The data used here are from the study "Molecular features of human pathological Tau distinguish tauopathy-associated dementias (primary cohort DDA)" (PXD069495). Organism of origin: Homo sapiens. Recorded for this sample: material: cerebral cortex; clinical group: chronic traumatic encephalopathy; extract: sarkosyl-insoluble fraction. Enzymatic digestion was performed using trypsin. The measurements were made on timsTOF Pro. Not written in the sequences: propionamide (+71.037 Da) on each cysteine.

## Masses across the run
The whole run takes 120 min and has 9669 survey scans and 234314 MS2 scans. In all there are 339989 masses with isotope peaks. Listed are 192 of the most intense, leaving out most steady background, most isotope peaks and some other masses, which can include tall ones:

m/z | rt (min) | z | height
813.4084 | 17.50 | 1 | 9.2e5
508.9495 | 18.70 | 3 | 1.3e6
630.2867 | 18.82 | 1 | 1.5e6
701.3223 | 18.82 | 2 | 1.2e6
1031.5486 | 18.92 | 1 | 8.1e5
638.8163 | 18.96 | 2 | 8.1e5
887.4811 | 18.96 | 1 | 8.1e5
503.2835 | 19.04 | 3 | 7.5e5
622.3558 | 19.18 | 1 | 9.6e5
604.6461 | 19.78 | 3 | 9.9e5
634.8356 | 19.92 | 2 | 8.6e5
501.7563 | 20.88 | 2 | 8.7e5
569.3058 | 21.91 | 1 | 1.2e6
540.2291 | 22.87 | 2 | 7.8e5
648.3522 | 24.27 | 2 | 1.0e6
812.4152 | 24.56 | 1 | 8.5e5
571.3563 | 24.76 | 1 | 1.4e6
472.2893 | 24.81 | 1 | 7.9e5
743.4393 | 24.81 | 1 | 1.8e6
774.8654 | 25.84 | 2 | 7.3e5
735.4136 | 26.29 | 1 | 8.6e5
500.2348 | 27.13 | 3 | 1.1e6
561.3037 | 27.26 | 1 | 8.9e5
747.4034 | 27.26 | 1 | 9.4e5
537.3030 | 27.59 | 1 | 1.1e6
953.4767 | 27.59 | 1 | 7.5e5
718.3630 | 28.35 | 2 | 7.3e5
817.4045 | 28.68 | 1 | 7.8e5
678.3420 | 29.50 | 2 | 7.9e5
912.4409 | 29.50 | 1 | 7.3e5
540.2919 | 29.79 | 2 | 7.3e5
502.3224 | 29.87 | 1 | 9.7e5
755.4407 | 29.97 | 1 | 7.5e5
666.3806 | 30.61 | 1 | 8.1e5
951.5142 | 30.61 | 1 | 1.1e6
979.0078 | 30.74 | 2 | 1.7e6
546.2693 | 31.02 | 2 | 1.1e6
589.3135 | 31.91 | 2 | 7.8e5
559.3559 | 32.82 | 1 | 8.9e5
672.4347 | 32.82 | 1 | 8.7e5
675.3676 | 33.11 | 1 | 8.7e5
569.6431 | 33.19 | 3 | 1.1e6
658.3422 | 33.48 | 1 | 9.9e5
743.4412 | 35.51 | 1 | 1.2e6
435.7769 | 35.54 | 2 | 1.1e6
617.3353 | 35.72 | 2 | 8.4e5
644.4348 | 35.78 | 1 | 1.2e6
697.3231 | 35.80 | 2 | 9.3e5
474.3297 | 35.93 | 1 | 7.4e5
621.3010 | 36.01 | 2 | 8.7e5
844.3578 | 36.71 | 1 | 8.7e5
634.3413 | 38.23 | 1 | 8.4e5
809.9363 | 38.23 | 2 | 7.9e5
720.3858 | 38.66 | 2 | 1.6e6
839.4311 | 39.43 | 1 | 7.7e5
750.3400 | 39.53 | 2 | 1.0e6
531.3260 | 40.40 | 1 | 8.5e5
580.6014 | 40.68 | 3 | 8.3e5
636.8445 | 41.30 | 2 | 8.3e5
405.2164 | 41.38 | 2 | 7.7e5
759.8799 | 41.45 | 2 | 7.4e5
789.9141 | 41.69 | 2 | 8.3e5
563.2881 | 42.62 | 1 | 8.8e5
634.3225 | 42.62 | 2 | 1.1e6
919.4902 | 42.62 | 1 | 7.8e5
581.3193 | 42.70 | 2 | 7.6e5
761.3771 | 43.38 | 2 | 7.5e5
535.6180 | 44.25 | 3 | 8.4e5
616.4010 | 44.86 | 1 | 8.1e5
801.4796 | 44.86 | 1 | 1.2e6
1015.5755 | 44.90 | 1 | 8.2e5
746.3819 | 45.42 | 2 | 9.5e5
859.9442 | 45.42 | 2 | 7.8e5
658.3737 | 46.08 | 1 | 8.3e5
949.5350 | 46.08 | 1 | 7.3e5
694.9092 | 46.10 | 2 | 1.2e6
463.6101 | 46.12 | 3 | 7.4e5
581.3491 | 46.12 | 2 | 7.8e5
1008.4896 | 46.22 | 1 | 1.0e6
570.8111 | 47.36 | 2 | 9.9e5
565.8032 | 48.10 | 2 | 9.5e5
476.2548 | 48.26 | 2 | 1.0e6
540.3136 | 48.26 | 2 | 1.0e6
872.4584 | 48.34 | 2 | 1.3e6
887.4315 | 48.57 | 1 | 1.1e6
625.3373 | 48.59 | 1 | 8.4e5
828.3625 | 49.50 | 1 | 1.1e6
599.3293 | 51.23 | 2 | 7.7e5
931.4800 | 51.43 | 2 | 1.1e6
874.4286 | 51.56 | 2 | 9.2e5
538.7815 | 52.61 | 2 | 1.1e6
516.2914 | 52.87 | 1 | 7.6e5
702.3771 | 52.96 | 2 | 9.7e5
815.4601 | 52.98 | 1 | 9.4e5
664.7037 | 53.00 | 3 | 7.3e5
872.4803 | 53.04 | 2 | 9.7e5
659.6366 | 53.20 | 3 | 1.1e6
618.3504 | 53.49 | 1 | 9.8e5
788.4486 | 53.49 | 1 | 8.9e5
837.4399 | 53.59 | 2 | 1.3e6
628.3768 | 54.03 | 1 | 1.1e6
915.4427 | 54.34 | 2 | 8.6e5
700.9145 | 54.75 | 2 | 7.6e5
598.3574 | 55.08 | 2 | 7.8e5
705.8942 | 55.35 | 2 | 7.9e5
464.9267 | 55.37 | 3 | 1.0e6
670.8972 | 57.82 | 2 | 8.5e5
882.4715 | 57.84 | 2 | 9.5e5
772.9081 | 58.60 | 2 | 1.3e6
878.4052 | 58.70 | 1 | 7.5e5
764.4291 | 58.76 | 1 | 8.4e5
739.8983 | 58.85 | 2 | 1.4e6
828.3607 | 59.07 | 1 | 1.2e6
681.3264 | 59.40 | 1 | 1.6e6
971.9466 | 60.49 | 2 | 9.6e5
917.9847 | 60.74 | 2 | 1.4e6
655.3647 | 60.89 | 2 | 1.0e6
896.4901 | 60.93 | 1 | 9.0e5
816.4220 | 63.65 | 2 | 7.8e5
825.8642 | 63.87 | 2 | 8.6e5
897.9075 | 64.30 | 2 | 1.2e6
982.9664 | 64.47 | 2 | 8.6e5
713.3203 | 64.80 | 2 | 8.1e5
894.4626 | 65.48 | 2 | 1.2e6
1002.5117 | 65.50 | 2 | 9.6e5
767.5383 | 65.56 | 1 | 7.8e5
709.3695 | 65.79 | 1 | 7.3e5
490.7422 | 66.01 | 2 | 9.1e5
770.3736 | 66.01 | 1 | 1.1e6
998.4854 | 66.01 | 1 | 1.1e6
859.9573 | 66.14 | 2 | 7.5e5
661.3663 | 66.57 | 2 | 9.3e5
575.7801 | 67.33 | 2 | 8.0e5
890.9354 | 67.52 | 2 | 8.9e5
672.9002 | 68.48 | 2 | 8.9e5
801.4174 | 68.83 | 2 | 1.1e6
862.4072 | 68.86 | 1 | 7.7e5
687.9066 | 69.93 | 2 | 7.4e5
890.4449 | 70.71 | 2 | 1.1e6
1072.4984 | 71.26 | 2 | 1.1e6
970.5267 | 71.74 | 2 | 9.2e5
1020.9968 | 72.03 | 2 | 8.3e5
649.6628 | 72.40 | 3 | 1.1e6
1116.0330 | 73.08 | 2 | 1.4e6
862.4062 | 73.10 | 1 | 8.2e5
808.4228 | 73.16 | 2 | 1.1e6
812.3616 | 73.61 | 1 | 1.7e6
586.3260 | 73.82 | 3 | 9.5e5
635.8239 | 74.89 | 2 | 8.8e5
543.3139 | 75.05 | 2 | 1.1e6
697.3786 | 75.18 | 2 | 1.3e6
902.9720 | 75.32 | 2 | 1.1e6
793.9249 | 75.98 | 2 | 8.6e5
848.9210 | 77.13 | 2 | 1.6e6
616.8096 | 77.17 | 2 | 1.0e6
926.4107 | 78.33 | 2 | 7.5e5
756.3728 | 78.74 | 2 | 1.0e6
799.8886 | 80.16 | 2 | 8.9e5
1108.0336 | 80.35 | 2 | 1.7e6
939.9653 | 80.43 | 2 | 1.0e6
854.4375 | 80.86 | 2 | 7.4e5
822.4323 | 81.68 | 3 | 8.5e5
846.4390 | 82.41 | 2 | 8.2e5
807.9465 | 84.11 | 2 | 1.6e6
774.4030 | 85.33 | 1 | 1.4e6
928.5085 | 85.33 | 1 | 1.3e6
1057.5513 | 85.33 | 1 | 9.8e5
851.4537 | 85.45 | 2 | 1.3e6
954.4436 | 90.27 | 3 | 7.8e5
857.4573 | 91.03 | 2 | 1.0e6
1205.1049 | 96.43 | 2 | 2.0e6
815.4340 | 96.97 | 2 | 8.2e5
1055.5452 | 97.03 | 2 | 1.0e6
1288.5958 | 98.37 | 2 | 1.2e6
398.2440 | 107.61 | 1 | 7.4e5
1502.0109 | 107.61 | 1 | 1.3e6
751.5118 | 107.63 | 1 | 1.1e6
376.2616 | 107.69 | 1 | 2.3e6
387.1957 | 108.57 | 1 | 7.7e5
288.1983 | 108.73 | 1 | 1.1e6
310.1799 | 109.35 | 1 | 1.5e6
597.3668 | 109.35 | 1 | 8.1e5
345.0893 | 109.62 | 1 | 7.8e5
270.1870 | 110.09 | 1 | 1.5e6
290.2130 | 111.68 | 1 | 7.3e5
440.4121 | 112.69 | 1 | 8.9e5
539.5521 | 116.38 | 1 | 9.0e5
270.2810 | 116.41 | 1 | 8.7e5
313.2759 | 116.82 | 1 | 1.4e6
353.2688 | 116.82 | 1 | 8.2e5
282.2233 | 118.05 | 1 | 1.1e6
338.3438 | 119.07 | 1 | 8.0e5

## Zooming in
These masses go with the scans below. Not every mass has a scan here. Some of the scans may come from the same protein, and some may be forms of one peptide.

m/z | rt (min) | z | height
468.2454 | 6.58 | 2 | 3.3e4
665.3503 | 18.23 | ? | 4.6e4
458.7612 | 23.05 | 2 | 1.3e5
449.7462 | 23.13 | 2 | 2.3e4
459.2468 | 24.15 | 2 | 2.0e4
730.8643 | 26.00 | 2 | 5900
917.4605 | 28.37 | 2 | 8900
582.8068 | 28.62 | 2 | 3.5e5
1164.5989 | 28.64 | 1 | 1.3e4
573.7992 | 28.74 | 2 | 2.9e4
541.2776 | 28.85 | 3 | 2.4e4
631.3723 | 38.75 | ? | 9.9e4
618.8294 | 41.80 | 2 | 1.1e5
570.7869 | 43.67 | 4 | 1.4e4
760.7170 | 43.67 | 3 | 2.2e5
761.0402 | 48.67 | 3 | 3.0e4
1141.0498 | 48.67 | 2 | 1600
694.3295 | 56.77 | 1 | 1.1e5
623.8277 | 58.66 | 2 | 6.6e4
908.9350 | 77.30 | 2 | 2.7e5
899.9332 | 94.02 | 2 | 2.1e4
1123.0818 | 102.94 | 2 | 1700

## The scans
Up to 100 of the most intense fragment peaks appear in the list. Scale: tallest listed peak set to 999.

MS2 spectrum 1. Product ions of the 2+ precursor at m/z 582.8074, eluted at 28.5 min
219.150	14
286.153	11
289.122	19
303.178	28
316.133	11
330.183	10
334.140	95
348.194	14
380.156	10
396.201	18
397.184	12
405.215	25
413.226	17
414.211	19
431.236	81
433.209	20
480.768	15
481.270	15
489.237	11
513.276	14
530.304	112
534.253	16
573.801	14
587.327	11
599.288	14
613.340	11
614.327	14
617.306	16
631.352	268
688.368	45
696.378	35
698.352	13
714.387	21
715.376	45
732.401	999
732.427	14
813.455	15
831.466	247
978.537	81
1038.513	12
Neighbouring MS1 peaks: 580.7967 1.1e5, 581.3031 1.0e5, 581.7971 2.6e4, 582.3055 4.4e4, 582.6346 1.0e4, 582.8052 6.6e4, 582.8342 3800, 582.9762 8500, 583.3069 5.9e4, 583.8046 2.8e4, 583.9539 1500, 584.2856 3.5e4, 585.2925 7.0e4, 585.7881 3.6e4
Ion assignments:
y2-NH3 286.153
y2 303.178
b3-H2O 316.133
int. FVT-H2O 330.183
b3 334.140
int. FVT 348.194
a4 405.215
y3-H2O 413.226
y3-NH3 414.211
y3 431.236
b4 433.209
y8-H2O(2+) 480.768
y8-H2O(2+)+i 481.270
y4-NH3 513.276
y4 530.304
b5 534.253
parent-H2O(2+) 573.801
y5-H2O 613.340
y5-NH3 614.327
y5 631.352
y6-H2O 714.387
y6-NH3 715.376
y6 732.401
y7-H2O 813.455
y7 831.466
y8 978.537
Putative peptide: GEFVTTVQQR (confidence 0.99)
Source protein: Malate dehydrogenase, cytoplasmic (MDH1, P40925)

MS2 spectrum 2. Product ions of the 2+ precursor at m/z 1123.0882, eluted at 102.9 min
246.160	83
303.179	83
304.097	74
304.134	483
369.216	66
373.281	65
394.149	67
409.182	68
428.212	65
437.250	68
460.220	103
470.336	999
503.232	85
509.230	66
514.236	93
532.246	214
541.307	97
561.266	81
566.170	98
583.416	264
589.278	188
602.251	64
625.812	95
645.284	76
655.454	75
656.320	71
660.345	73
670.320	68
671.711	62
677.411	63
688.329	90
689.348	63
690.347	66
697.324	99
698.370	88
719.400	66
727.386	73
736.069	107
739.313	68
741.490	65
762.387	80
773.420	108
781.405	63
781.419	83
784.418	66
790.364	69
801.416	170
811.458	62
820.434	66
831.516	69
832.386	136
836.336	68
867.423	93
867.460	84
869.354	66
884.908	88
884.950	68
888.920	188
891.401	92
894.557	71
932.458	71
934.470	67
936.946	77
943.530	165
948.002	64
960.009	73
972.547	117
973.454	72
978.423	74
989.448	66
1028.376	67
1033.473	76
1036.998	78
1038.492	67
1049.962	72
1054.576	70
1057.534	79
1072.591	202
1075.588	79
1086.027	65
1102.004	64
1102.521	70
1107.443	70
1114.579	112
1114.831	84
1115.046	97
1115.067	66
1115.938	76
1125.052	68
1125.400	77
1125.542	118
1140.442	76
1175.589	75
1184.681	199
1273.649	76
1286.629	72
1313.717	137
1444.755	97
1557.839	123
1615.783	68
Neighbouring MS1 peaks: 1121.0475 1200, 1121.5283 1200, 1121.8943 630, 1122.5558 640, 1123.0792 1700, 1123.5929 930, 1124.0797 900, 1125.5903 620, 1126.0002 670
Ion assignments:
b3 304.134
y3 373.281
y4 470.336
b5-H2O 514.236
b5 532.246
y5 583.416
b7-H2O 670.320
b7 688.329
a8 773.420
b8 801.416
y14-NH3(2+) 820.434
b9 932.458
y8 943.530
y9-NH3 1054.576
parent-NH3(2+) 1114.579
y10 1184.681
y11 1313.717
y12 1444.755
y13 1557.839
Putative peptide: M[Oxidation]GVLDGVLMELQDCALPLLK (confidence 0.99)
Source protein: Malate dehydrogenase, cytoplasmic (MDH1, P40925)

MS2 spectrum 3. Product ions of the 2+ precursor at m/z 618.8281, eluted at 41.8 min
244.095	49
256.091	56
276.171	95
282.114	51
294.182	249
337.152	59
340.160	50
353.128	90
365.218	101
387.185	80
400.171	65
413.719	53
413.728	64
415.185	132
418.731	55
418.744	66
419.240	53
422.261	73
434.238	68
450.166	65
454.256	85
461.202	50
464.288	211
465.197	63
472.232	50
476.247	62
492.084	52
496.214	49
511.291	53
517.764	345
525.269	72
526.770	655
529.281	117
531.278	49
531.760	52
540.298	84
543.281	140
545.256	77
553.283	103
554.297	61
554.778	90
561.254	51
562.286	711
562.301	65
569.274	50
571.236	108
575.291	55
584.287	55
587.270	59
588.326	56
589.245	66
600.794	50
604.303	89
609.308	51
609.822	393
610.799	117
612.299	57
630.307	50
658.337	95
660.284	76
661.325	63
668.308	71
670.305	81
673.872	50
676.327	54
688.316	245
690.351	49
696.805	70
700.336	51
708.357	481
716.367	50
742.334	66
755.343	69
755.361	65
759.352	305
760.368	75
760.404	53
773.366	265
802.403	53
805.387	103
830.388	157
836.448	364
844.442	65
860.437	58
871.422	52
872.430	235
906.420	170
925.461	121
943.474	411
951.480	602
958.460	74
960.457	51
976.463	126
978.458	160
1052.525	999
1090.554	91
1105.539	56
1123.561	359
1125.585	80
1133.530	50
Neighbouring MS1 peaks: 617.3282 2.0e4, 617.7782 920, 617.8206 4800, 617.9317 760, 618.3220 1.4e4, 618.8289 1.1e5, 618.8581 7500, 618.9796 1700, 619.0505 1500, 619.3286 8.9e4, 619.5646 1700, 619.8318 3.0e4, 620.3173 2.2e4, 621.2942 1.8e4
Ion assignments:
y2-H2O 276.171
y2 294.182
y3 365.218
b7(2+) 387.185
int. EDVA 415.185
y7(2+) 418.731
y4 464.288
b9(2+) 472.232
y8(2+) 476.247
b5-H2O 511.291
y9-H2O(2+) 517.764
y9(2+) 526.770
y10-H2O(2+) 553.283
y10(2+) 562.286
parent-H2O(2+) 609.822
b6 658.337
y6-H2O 690.351
y6 708.357
b7-H2O 755.361
b7 773.366
y7 836.448
a8 844.442
b8 872.430
b9-H2O 925.461
b9 943.474
y8 951.480
y9 1052.525
b10 1090.554
y10-H2O 1105.539
y10 1123.561
Putative peptide: IATDKEDVAFK (confidence 0.99)
Source protein: Malate dehydrogenase, cytoplasmic (MDH1, P40925)

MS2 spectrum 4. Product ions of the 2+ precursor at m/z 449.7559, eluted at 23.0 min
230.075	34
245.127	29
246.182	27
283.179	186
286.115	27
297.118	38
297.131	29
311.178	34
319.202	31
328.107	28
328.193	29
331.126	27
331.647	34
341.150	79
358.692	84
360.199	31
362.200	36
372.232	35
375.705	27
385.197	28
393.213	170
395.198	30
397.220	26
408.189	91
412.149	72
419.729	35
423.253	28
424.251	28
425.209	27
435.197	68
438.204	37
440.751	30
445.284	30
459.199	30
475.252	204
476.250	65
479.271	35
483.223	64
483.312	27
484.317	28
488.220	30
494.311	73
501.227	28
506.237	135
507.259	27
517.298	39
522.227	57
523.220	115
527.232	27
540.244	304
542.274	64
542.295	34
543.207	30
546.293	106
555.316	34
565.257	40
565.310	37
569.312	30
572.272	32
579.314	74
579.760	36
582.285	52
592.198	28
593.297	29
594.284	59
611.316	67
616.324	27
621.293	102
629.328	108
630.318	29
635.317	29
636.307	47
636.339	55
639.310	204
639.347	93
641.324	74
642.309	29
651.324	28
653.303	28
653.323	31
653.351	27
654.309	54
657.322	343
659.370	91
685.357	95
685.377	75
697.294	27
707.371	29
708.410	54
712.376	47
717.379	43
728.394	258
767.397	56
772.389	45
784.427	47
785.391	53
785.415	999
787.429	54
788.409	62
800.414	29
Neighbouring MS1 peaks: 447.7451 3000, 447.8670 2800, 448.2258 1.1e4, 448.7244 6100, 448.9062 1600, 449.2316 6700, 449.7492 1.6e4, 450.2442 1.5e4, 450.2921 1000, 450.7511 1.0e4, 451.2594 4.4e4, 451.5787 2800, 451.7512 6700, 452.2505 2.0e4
Ion assignments:
y2 246.182
y8(2+) 393.213
b5 424.251
parent-H2O(2+) 440.751
y4 475.252
y5 546.293
y6-H2O 611.316
y6 629.328
b7-H2O 635.317
b7-NH3 636.307
b7 653.323
y7 728.394
y8-H2O 767.397
y8 785.415
Putative peptide: LGVT[Dehydrated]ANDVK (confidence 0.90)
Source protein: Malate dehydrogenase, cytoplasmic (MDH1, P40925)

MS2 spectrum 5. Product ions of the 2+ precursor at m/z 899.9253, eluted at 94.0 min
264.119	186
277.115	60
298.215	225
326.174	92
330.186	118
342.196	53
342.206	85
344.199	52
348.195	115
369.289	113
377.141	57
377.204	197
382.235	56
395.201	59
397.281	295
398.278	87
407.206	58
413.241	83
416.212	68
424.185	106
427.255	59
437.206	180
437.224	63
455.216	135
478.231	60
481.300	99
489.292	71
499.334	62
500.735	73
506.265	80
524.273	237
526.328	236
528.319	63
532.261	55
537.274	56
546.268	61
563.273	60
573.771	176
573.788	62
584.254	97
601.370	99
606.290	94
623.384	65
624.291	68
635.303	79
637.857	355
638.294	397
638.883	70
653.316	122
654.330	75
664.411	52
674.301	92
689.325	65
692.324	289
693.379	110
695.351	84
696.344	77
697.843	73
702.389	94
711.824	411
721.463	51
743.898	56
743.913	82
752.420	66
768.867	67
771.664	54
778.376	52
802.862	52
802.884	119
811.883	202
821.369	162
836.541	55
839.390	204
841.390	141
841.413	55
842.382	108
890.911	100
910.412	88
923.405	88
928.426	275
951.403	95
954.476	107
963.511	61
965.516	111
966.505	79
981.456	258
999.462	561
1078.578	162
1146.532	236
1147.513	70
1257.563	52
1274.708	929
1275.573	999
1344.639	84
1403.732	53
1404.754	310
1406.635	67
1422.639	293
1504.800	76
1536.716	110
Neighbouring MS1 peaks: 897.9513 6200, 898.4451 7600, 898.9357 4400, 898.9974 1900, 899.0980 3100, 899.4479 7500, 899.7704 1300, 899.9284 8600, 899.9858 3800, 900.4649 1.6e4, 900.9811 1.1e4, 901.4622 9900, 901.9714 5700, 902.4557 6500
Ion assignments:
y3 264.119
b3 326.174
y4 377.204
int. KESA 416.212
int. FEF 424.185
b4-H2O 437.206
b4 455.216
y5-H2O 506.265
y5 524.273
int. FEFL 537.274
b10(2+) 573.771
b5 584.254
y6-H2O 635.303
b11(2+) 638.294
y6 653.316
b12(2+) 711.824
b14-H2O(2+) 802.884
b14(2+) 811.883
b7 841.390
parent-H2O(2+) 890.911
b8-H2O 910.412
b8 928.426
b9-H2O 981.456
b9 999.462
b10 1146.532
b11-H2O 1257.563
b11 1275.573
y12 1344.639
b12 1422.639
Putative peptide: [Glu->pyro-Glu]-ELTEEKESAFEFLSSA (confidence 0.40) / anything else (confidence 0.60)
Source protein: Malate dehydrogenase, cytoplasmic (MDH1, P40925), if the peptide is right

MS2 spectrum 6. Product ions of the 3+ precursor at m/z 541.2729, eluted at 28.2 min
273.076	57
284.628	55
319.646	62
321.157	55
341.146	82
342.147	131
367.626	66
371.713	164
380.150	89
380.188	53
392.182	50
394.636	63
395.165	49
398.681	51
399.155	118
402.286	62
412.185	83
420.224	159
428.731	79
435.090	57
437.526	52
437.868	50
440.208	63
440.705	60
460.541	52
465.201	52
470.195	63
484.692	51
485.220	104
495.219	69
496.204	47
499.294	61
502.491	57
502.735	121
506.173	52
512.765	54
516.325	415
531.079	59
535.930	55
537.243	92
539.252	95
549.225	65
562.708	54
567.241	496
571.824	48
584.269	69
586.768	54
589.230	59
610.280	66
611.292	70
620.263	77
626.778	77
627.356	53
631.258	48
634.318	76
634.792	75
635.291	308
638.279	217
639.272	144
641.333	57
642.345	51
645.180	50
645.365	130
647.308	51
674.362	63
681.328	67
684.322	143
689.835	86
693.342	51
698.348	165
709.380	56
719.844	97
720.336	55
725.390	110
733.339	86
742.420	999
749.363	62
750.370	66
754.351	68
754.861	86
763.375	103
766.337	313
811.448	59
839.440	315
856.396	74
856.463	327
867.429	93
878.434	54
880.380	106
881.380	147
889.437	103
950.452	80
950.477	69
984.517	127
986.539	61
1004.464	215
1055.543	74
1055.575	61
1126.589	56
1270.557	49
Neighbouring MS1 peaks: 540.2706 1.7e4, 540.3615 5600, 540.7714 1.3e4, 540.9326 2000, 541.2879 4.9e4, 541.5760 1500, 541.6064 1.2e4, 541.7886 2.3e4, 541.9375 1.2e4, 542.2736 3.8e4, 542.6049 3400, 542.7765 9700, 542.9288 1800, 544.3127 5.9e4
Ion assignments:
int. NPE 341.146
y6(2+) 371.713
b4 399.155
y3 402.286
y7-NH3(2+) 420.224
y7(2+) 428.731
b5 496.204
y4-NH3 499.294
y4 516.325
b6-H2O 549.225
b6 567.241
a7 610.280
b7-H2O 620.263
y5-H2O 627.356
b7 638.279
y5 645.365
y13-NH3(2+) 689.835
y13(2+) 698.348
y6-NH3 725.390
y6 742.420
y14-NH3(2+) 754.351
b8 766.337
y7-NH3 839.440
y7 856.463
b9 880.380
y8 984.517
y9 1055.575
y10 1126.589
Putative peptide: PEDGPAAQNPENVKR (confidence 0.99)
Source protein: 2-oxoglutarate dehydrogenase complex component E1 (OGDH, Q02218)

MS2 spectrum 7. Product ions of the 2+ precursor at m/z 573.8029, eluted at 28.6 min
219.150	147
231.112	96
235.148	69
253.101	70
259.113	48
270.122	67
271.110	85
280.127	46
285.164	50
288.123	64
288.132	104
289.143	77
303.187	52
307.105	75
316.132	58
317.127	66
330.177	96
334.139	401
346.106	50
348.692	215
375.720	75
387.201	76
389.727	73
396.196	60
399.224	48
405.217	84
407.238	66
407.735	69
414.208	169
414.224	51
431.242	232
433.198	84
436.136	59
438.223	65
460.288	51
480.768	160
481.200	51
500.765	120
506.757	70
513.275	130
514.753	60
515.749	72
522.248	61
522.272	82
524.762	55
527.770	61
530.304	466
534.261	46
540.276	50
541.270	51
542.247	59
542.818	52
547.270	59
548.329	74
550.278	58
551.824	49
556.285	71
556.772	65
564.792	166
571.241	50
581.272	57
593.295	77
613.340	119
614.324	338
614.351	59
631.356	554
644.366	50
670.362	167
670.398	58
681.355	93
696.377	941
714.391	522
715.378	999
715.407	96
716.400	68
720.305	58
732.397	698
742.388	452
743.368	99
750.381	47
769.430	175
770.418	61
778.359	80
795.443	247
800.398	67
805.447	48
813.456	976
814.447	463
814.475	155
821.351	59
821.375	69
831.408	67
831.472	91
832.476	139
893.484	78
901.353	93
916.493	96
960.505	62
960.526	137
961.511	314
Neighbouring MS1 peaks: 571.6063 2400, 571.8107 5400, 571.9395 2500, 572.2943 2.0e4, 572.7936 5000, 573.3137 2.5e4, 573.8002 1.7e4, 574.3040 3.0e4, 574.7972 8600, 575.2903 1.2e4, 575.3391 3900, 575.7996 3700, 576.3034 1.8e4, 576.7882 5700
Against scan 1, the neutral mass is about 18.01 Da lighter. The peaks in common include scan 1's b3, y3, y4 and y5. Shifted by that mass: that scan's y6 to 714.391, y7 to 813.456, y8 to 960.526.
Ion assignments:
b3-H2O 316.132
b3 334.139
y6-H2O(2+) 348.692
y7(2+) 407.238
y3-NH3 414.208
y3 431.242
y8(2+) 480.768
y4-NH3 513.275
y4 530.304
parent-H2O(2+) 564.792
y5-H2O 613.340
y5-NH3 614.324
y5 631.356
y6-H2O 696.377
y6 714.391
y7-H2O 795.443
y7 813.456
y8 960.526
Putative peptide: GEFVT[Dehydrated]TVQQR (confidence 0.80) / GEFVTT[Dehydrated]VQQR (confidence 0.05)
Source protein: Malate dehydrogenase, cytoplasmic (MDH1, P40925)

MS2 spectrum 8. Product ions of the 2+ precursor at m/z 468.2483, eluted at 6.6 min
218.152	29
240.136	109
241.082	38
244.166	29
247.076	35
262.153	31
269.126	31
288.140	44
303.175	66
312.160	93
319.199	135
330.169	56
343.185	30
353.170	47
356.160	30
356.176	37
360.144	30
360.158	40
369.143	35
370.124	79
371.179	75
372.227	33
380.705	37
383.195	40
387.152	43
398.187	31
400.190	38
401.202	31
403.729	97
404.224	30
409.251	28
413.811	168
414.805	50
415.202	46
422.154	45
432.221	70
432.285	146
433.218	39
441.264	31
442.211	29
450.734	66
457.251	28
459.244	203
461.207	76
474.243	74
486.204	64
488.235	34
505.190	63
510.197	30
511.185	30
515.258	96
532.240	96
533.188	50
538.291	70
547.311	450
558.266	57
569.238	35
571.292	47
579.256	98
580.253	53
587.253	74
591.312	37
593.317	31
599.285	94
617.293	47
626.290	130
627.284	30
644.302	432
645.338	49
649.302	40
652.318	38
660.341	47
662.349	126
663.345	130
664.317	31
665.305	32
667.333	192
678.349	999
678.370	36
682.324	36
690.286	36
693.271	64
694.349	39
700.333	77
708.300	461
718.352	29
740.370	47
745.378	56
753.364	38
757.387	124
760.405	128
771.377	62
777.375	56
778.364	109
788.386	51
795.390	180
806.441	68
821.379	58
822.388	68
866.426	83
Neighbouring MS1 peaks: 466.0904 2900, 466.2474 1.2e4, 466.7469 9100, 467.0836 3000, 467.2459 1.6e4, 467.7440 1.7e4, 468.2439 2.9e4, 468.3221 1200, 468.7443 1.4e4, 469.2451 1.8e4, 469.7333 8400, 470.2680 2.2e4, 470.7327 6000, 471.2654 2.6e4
Ion assignments:
y2 218.152
b2-H2O 240.136
y3 319.199
int. DLT 330.169
int. MDL 360.158
b3-H2O 371.179
int. DLTA 401.202
y7(2+) 403.729
y4 432.285
parent-H2O(2+) 459.244
int. MDLT 461.207
b4-H2O 486.204
y5 547.311
b5-H2O 599.285
b5 617.293
y6-H2O 660.341
y6 678.349
b6-H2O 700.333
b6 718.352
b7-H2O 771.377
y7 806.441
Putative peptide: EKMDLTAK (confidence 0.99)
Source protein: Malate dehydrogenase, cytoplasmic (MDH1, P40925)

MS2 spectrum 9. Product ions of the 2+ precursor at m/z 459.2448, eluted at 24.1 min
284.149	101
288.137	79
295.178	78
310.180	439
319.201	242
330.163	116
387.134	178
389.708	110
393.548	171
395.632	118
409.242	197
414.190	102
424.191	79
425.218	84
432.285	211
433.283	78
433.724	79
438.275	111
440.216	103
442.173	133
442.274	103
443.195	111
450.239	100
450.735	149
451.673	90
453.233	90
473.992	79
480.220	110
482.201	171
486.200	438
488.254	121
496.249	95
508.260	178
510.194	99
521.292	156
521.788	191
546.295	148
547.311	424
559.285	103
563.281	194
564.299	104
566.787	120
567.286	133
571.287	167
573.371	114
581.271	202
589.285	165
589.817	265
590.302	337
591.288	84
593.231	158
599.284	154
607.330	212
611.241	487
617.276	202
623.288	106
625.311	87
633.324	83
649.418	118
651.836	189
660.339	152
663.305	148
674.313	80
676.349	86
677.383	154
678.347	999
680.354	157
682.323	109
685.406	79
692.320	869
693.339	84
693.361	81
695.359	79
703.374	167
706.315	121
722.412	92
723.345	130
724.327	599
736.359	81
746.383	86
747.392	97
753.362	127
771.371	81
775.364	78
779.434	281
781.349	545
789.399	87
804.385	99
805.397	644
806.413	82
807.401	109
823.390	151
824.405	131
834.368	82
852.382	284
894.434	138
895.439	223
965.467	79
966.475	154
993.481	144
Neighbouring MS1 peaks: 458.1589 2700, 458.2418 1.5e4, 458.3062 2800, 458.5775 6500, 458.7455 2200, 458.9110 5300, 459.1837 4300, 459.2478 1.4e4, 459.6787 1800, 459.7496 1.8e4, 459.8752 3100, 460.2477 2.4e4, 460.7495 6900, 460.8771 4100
Relative to scan 8, this peptide measures about 18.01 Da lighter. The peaks in common include scan 8's y3, y4, y5 and y6. Moved by the same mass: scan 8's b5 to 599.284.
Ion assignments:
y3 319.201
y4 432.285
parent-H2O(2+) 450.239
parent-NH3(2+) 450.735
b4 486.200
y5 547.311
b5-H2O 581.271
b5 599.284
y6-H2O 660.339
y6 678.347
b6-H2O 682.323
b7-H2O 753.362
b7 771.371
Putative peptide: [Glu->pyro-Glu]-EKMDLTAK (confidence 0.60) / anything else (confidence 0.40)
Source protein: Malate dehydrogenase, cytoplasmic (MDH1, P40925), if the peptide is right

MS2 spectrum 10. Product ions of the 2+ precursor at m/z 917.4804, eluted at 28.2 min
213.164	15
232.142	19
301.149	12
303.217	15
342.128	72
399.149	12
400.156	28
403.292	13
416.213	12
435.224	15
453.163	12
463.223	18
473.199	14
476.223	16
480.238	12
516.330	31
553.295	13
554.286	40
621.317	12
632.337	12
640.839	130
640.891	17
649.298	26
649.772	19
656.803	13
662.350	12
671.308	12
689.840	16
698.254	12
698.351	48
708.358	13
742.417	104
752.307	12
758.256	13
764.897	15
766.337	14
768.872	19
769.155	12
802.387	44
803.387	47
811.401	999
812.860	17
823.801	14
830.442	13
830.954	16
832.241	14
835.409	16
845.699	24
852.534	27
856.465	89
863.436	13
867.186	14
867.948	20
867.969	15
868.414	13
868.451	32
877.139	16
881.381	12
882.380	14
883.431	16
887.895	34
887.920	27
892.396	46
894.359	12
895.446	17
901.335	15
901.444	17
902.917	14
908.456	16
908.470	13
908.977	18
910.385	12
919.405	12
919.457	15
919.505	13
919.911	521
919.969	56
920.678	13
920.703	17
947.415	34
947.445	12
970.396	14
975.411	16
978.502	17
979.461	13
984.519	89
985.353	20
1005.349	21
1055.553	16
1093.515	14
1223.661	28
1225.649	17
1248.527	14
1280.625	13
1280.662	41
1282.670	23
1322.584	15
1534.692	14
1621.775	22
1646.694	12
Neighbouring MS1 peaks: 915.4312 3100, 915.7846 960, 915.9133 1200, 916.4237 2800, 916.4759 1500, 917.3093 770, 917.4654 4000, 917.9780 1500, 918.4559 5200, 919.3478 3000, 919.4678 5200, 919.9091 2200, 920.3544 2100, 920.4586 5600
Against scan 6, the neutral mass is about 212.15 Da heavier. Recurring here: scan 6's y4, y6, y7, y8, y9 and y13(2+). Shifted by that mass: that scan's b5 to 708.358 (b7 here), b8 to 978.502 (b10 here).
Ion assignments:
y2 303.217
int. PED 342.128
int. PEDG 399.149
y4 516.330
b5 554.286
y12-NH3(2+) 632.337
y12(2+) 640.839
y13-NH3(2+) 689.840
y13(2+) 698.351
b7 708.358
y6 742.417
y15-H2O(2+) 802.387
y15(2+) 811.401
y7 856.465
y16(2+) 867.948
y16(2+)+i 868.451
parent-H2O(2+) 908.470
parent-NH3(2+) 908.977
b10 978.502
y8 984.519
y9 1055.553
y11 1223.661
y12 1280.662
y15 1621.775
Putative peptide: VIPEDGPAAQNPENVKR (confidence 0.99)
Source protein: 2-oxoglutarate dehydrogenase complex component E1 (OGDH, Q02218)

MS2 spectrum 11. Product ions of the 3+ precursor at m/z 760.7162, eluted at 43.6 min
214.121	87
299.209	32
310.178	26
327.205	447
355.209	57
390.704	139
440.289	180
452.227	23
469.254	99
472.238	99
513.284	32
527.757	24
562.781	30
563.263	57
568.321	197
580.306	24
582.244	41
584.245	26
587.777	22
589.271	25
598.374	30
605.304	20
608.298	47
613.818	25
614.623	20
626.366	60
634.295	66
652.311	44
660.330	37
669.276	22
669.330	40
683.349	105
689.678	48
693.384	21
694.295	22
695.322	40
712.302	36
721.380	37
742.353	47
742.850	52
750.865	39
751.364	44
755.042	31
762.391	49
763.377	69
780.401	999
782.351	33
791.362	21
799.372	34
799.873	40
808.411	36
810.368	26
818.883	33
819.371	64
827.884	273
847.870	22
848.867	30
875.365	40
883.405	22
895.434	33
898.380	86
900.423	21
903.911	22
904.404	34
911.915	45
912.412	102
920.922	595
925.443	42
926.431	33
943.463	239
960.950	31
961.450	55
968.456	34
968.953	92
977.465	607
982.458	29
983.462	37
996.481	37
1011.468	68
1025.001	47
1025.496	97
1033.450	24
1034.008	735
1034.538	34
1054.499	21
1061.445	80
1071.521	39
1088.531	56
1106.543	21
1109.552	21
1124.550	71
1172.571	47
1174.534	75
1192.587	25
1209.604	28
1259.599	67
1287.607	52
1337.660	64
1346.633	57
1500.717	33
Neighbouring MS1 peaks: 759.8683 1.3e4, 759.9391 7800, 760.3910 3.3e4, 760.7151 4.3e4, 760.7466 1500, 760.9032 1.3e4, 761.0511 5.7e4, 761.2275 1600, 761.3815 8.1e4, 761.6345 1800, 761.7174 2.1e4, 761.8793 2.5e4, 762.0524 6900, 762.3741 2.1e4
Ion assignments:
b2 214.121
a3 299.209
b3-NH3 310.178
b3 327.205
y3 355.209
y7(2+) 390.704
b4 440.289
y4-NH3 452.227
y4 469.254
y8(2+) 472.238
y9-NH3(2+) 527.757
y5 568.321
a5 598.374
b11(2+) 605.304
b5 626.366
int. PDVNHA 634.295
b12-H2O(2+) 660.330
b12(2+) 669.330
y6 683.349
y18(3+) 689.678
y13(2+) 742.353
y13(2+)+i 742.850
b13(2+) 750.865
b13(2+)+i 751.364
parent-NH3(3+) 755.042
y7-H2O 762.391
y7-NH3 763.377
y7 780.401
y14(2+) 799.372
y14(2+)+i 799.873
y15-H2O(2+) 818.883
y15-NH3(2+) 819.371
y15(2+) 827.884
y16-H2O(2+) 911.915
y16-NH3(2+) 912.412
y16(2+) 920.922
y8-NH3 926.431
y8 943.463
y17-H2O(2+) 968.456
y17-NH3(2+) 968.953
y17(2+) 977.465
y18-H2O(2+) 1025.001
y18-NH3(2+) 1025.496
y18(2+) 1034.008
y9-NH3 1054.499
y9 1071.521
y10 1172.571
b11-NH3 1192.587
b11 1209.604
y11 1259.599
b12 1337.660
y12 1346.633
b13 1500.717
Putative peptide: NVIIWGNHSSTQYPDVNHAK (confidence 0.99)
Source protein: Malate dehydrogenase, cytoplasmic (MDH1, P40925)

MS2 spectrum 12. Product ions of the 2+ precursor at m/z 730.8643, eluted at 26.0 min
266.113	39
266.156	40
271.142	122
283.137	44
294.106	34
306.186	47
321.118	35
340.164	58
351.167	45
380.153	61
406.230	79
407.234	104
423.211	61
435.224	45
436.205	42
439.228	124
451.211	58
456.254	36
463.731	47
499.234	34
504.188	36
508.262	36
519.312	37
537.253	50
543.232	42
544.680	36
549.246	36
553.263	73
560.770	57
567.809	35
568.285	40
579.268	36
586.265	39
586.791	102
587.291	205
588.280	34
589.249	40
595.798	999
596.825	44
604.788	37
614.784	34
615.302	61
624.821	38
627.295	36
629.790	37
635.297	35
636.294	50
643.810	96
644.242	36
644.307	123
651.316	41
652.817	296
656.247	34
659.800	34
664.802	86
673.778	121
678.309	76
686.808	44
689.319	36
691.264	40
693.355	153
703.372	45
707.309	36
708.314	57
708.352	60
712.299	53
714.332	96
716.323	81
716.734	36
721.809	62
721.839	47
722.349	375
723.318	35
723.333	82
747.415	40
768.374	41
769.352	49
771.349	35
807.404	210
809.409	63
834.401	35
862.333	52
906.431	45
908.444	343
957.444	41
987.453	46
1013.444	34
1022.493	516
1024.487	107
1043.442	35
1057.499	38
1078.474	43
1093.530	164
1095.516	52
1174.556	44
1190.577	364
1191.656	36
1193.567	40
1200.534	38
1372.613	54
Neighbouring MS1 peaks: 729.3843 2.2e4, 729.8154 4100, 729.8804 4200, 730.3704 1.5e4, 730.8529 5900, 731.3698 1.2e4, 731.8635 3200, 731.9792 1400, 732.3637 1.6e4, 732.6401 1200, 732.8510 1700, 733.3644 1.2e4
Ion assignments:
b3 271.142
int. GNPA 340.164
b4-NH3 351.167
y4 406.230
b5 439.228
int. NTNC 504.188
y5 519.312
b6 553.263
y11-H2O(2+) 586.791
y11-NH3(2+) 587.291
y11(2+) 595.798
y12-H2O(2+) 643.810
y12-NH3(2+) 644.307
y12(2+) 652.817
y6 693.355
parent-NH3(2+) 722.349
b8 768.374
y7 807.404
y8 908.444
y9 1022.493
y10 1093.530
y11 1190.577
Putative peptide: VGNPANTNCLTASK (confidence 0.99)
Source protein: Malate dehydrogenase, cytoplasmic (MDH1, P40925)

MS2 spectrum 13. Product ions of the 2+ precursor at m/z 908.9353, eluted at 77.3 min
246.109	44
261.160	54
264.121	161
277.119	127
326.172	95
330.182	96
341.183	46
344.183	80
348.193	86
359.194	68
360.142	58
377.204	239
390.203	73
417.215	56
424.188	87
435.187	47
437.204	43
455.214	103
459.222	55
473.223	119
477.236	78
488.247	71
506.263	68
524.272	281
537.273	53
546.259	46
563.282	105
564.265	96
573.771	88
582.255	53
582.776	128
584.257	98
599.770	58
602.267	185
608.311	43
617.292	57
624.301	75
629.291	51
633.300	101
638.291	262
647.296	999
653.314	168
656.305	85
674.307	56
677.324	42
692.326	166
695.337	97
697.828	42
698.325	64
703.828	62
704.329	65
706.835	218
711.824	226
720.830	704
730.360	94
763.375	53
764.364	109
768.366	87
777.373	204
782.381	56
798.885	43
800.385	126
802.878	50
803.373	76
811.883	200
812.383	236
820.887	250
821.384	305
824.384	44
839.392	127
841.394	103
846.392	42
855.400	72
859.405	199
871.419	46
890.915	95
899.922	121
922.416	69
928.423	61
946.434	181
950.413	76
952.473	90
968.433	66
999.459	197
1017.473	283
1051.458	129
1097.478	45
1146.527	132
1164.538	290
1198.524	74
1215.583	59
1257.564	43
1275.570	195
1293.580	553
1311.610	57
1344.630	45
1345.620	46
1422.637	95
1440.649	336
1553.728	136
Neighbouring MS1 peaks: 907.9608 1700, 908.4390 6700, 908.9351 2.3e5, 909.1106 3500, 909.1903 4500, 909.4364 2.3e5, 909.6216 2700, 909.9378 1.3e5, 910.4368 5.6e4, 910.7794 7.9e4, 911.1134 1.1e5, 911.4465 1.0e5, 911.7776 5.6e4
Ion assignments:
y3-H2O 246.109
int. FL 261.160
y3 264.121
int. FE 277.119
b3-H2O 326.172
int. FLS-H2O 330.182
b3 344.183
int. FLS 348.193
y4-H2O 359.194
int. TEE 360.142
y4 377.204
int. EFL 390.203
int. FEF 424.188
int. ESAF 435.187
b4-H2O 455.214
b4 473.223
int. EFLS 477.236
y5-H2O 506.263
y5 524.272
int. FEFL 537.273
b10-H2O(2+) 573.771
b10(2+) 582.776
b5-H2O 584.257
b5 602.267
b11-H2O(2+) 638.291
b11(2+) 647.296
y6 653.314
b12-H2O(2+) 711.824
b12(2+) 720.830
b6 730.360
b13-H2O(2+) 768.366
b13(2+) 777.373
y7-H2O 782.381
y7 800.385
b14-H2O(2+) 811.883
b14-NH3(2+) 812.383
b14(2+) 820.887
b14(2+)+i 821.384
b7-H2O 841.394
b15-H2O(2+) 855.400
b7 859.405
y8 871.419
parent-H2O(2+) 899.922
b8-H2O 928.423
b8 946.434
b9-H2O 999.459
b9 1017.473
b10-H2O 1146.527
b10 1164.538
y11 1215.583
b11-H2O 1275.570
b11 1293.580
y12 1344.630
b12-H2O 1422.637
b12 1440.649
b13 1553.728
Putative peptide: ELTEEKESAFEFLSSA (confidence 0.99)
Source protein: Malate dehydrogenase, cytoplasmic (MDH1, P40925)

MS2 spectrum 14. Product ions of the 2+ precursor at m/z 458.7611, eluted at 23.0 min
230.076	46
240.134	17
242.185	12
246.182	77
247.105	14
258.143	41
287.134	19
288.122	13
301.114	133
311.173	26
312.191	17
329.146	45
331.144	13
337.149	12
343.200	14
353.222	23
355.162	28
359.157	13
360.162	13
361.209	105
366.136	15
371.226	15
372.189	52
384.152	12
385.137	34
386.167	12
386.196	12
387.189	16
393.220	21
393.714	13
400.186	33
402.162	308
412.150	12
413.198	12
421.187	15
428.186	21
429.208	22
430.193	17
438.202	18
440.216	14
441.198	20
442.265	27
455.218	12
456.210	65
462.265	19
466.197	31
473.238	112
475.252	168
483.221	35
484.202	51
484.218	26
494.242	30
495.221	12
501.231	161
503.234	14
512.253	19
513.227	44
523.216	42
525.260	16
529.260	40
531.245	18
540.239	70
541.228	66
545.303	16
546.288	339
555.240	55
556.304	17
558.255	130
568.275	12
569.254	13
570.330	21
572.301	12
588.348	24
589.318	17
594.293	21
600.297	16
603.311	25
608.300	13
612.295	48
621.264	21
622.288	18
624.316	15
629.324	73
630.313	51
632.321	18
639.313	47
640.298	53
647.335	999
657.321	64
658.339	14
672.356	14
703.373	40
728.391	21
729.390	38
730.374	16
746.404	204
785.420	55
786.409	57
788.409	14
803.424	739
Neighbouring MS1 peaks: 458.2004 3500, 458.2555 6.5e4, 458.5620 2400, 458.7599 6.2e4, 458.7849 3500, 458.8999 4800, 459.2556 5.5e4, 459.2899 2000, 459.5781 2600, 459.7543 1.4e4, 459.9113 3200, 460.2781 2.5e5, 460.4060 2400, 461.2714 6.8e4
Relative to scan 4, the neutral mass is about 18.01 Da heavier. Recurring here: scan 4's y2, y4 and y5. Shifted by that mass: that scan's b5 to 442.265, y6 to 647.335, y7 to 746.404, y8 to 803.424.
Ion assignments:
int. ND 230.076
int. GVT-H2O 240.134
a3 242.185
y2 246.182
int. GVT 258.143
int. TAN 287.134
int. AND 301.114
int. NDV 329.146
y3-H2O 343.200
b4-H2O 353.222
y3 361.209
b4 371.226
int. TAND 402.162
b5 442.265
y4 475.252
y5-NH3 529.260
y5 546.288
b6 556.304
y6-H2O 629.324
y6-NH3 630.313
y6 647.335
y7-H2O 728.391
y7 746.404
y8-H2O 785.420
y8 803.424
Putative peptide: LGVTANDVK (confidence 0.99)
Source protein: Malate dehydrogenase, cytoplasmic (MDH1, P40925)

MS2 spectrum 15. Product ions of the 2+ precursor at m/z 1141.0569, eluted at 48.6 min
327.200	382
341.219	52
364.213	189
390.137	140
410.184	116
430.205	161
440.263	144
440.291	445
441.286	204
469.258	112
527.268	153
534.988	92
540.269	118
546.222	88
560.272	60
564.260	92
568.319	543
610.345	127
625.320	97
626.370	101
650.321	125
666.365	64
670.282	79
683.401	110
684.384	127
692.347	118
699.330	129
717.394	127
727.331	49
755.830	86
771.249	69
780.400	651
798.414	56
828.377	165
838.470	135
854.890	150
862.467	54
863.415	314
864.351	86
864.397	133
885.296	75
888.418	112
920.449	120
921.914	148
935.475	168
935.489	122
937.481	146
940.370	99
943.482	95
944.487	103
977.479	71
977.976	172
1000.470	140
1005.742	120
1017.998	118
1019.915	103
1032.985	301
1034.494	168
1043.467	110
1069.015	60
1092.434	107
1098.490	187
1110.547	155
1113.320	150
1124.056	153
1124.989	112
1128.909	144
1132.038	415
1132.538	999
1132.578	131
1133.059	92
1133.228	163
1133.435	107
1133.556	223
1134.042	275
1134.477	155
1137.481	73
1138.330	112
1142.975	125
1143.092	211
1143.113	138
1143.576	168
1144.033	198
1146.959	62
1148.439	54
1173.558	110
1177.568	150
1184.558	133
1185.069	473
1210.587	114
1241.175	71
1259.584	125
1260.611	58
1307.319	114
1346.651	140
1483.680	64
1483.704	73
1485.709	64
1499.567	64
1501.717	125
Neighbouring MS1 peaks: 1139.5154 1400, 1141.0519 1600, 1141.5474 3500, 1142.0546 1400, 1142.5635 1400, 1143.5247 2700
Against scan 11, the neutral mass is about 0.97 Da heavier. Shared peaks include scan 11's b3, b4, b5, y4, y5, y7, y11 and y12. Moved by the same mass, divided by the ion's charge: scan 11's b11 to 1210.587, b13 to 1501.717, y15(2+) to 828.377, y18(2+) to 1034.494.
Ion assignments:
b3 327.200
b4 440.291
y4 469.258
y5 568.319
b5 626.370
b6-NH3 666.365
b6 683.401
y7 780.400
b7 798.414
y15(2+) 828.377
b8 935.475
y18(2+) 1034.494
parent-H2O(2+) 1132.038
parent-NH3(2+) 1132.538
b11 1210.587
y11 1259.584
y12 1346.651
y13 1483.704
b13 1501.717
Putative peptide: NVIIWGN[Deamidated]HSSTQYPDVNHAK (confidence 0.98)
Source protein: Malate dehydrogenase, cytoplasmic (MDH1, P40925)

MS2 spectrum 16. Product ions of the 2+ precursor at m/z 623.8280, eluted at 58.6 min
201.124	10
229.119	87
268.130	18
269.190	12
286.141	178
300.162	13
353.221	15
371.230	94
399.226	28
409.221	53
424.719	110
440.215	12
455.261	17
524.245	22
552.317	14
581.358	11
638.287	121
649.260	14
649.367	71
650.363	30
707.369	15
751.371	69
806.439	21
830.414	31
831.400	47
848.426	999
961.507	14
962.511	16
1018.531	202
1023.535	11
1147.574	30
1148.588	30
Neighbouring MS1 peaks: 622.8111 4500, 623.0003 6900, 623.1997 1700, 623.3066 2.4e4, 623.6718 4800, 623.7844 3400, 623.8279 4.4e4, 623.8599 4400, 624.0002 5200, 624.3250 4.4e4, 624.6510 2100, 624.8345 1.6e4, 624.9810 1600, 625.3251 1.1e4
Ion assignments:
a2 201.124
b2 229.119
b3-H2O 268.130
b3 286.141
a4 371.230
b4 399.226
y3 409.221
y7(2+) 424.719
int. PIND 440.215
y4 524.245
y5 638.287
y6 751.371
y7-H2O 830.414
y7-NH3 831.400
y7 848.426
y8 961.507
y8+i 962.511
y9 1018.531
y10 1147.574
Putative peptide: VEGLPINDFSR (confidence 0.99)
Source protein: Malate dehydrogenase, cytoplasmic (MDH1, P40925)

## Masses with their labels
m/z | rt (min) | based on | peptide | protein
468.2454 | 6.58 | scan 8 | EKMDLTAK | MDH1
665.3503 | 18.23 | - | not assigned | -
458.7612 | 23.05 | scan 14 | LGVTANDVK | MDH1
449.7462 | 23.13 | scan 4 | LGVT[Dehydrated]ANDVK | MDH1
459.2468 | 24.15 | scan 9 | [Glu->pyro-Glu]-EKMDLTAK (uncertain) | MDH1, if the peptide is right
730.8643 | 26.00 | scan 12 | VGNPANTNCLTASK | MDH1
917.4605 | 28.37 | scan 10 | VIPEDGPAAQNPENVKR | OGDH
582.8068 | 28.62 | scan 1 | GEFVTTVQQR | MDH1
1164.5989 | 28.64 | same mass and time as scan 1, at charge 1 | GEFVTTVQQR | MDH1
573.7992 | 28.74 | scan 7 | GEFVT[Dehydrated]TVQQR (site uncertain) | MDH1
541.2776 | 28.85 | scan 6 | PEDGPAAQNPENVKR | OGDH
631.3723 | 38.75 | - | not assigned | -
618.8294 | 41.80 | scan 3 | IATDKEDVAFK | MDH1
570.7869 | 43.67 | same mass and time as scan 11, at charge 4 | NVIIWGNHSSTQYPDVNHAK | MDH1
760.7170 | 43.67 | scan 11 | NVIIWGNHSSTQYPDVNHAK | MDH1
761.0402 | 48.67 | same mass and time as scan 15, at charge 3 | NVIIWGN[Deamidated]HSSTQYPDVNHAK | MDH1
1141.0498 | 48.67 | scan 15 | NVIIWGN[Deamidated]HSSTQYPDVNHAK | MDH1
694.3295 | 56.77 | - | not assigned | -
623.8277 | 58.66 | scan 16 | VEGLPINDFSR | MDH1
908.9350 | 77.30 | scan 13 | ELTEEKESAFEFLSSA | MDH1
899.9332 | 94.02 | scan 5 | [Glu->pyro-Glu]-ELTEEKESAFEFLSSA (only a guess) | MDH1, if the peptide is right
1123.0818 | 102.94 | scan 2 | M[Oxidation]GVLDGVLMELQDCALPLLK | MDH1

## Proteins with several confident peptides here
- Scans 1, 2, 3, 4, 7, 8, 11, 12, 13, 14, 15 and 16: 9 peptides of Malate dehydrogenase, cytoplasmic (MDH1, P40925). These scans cover residues 47-66, 69-79, 129-142, 171-199, 221-230 and 300-334 of its 334 residues. Scans 5 and 9 may belong here too.
- Scans 6 and 10: 2 peptides of 2-oxoglutarate dehydrogenase complex component E1 (OGDH, Q02218). These scans cover residues 884-900 of its 1023 residues.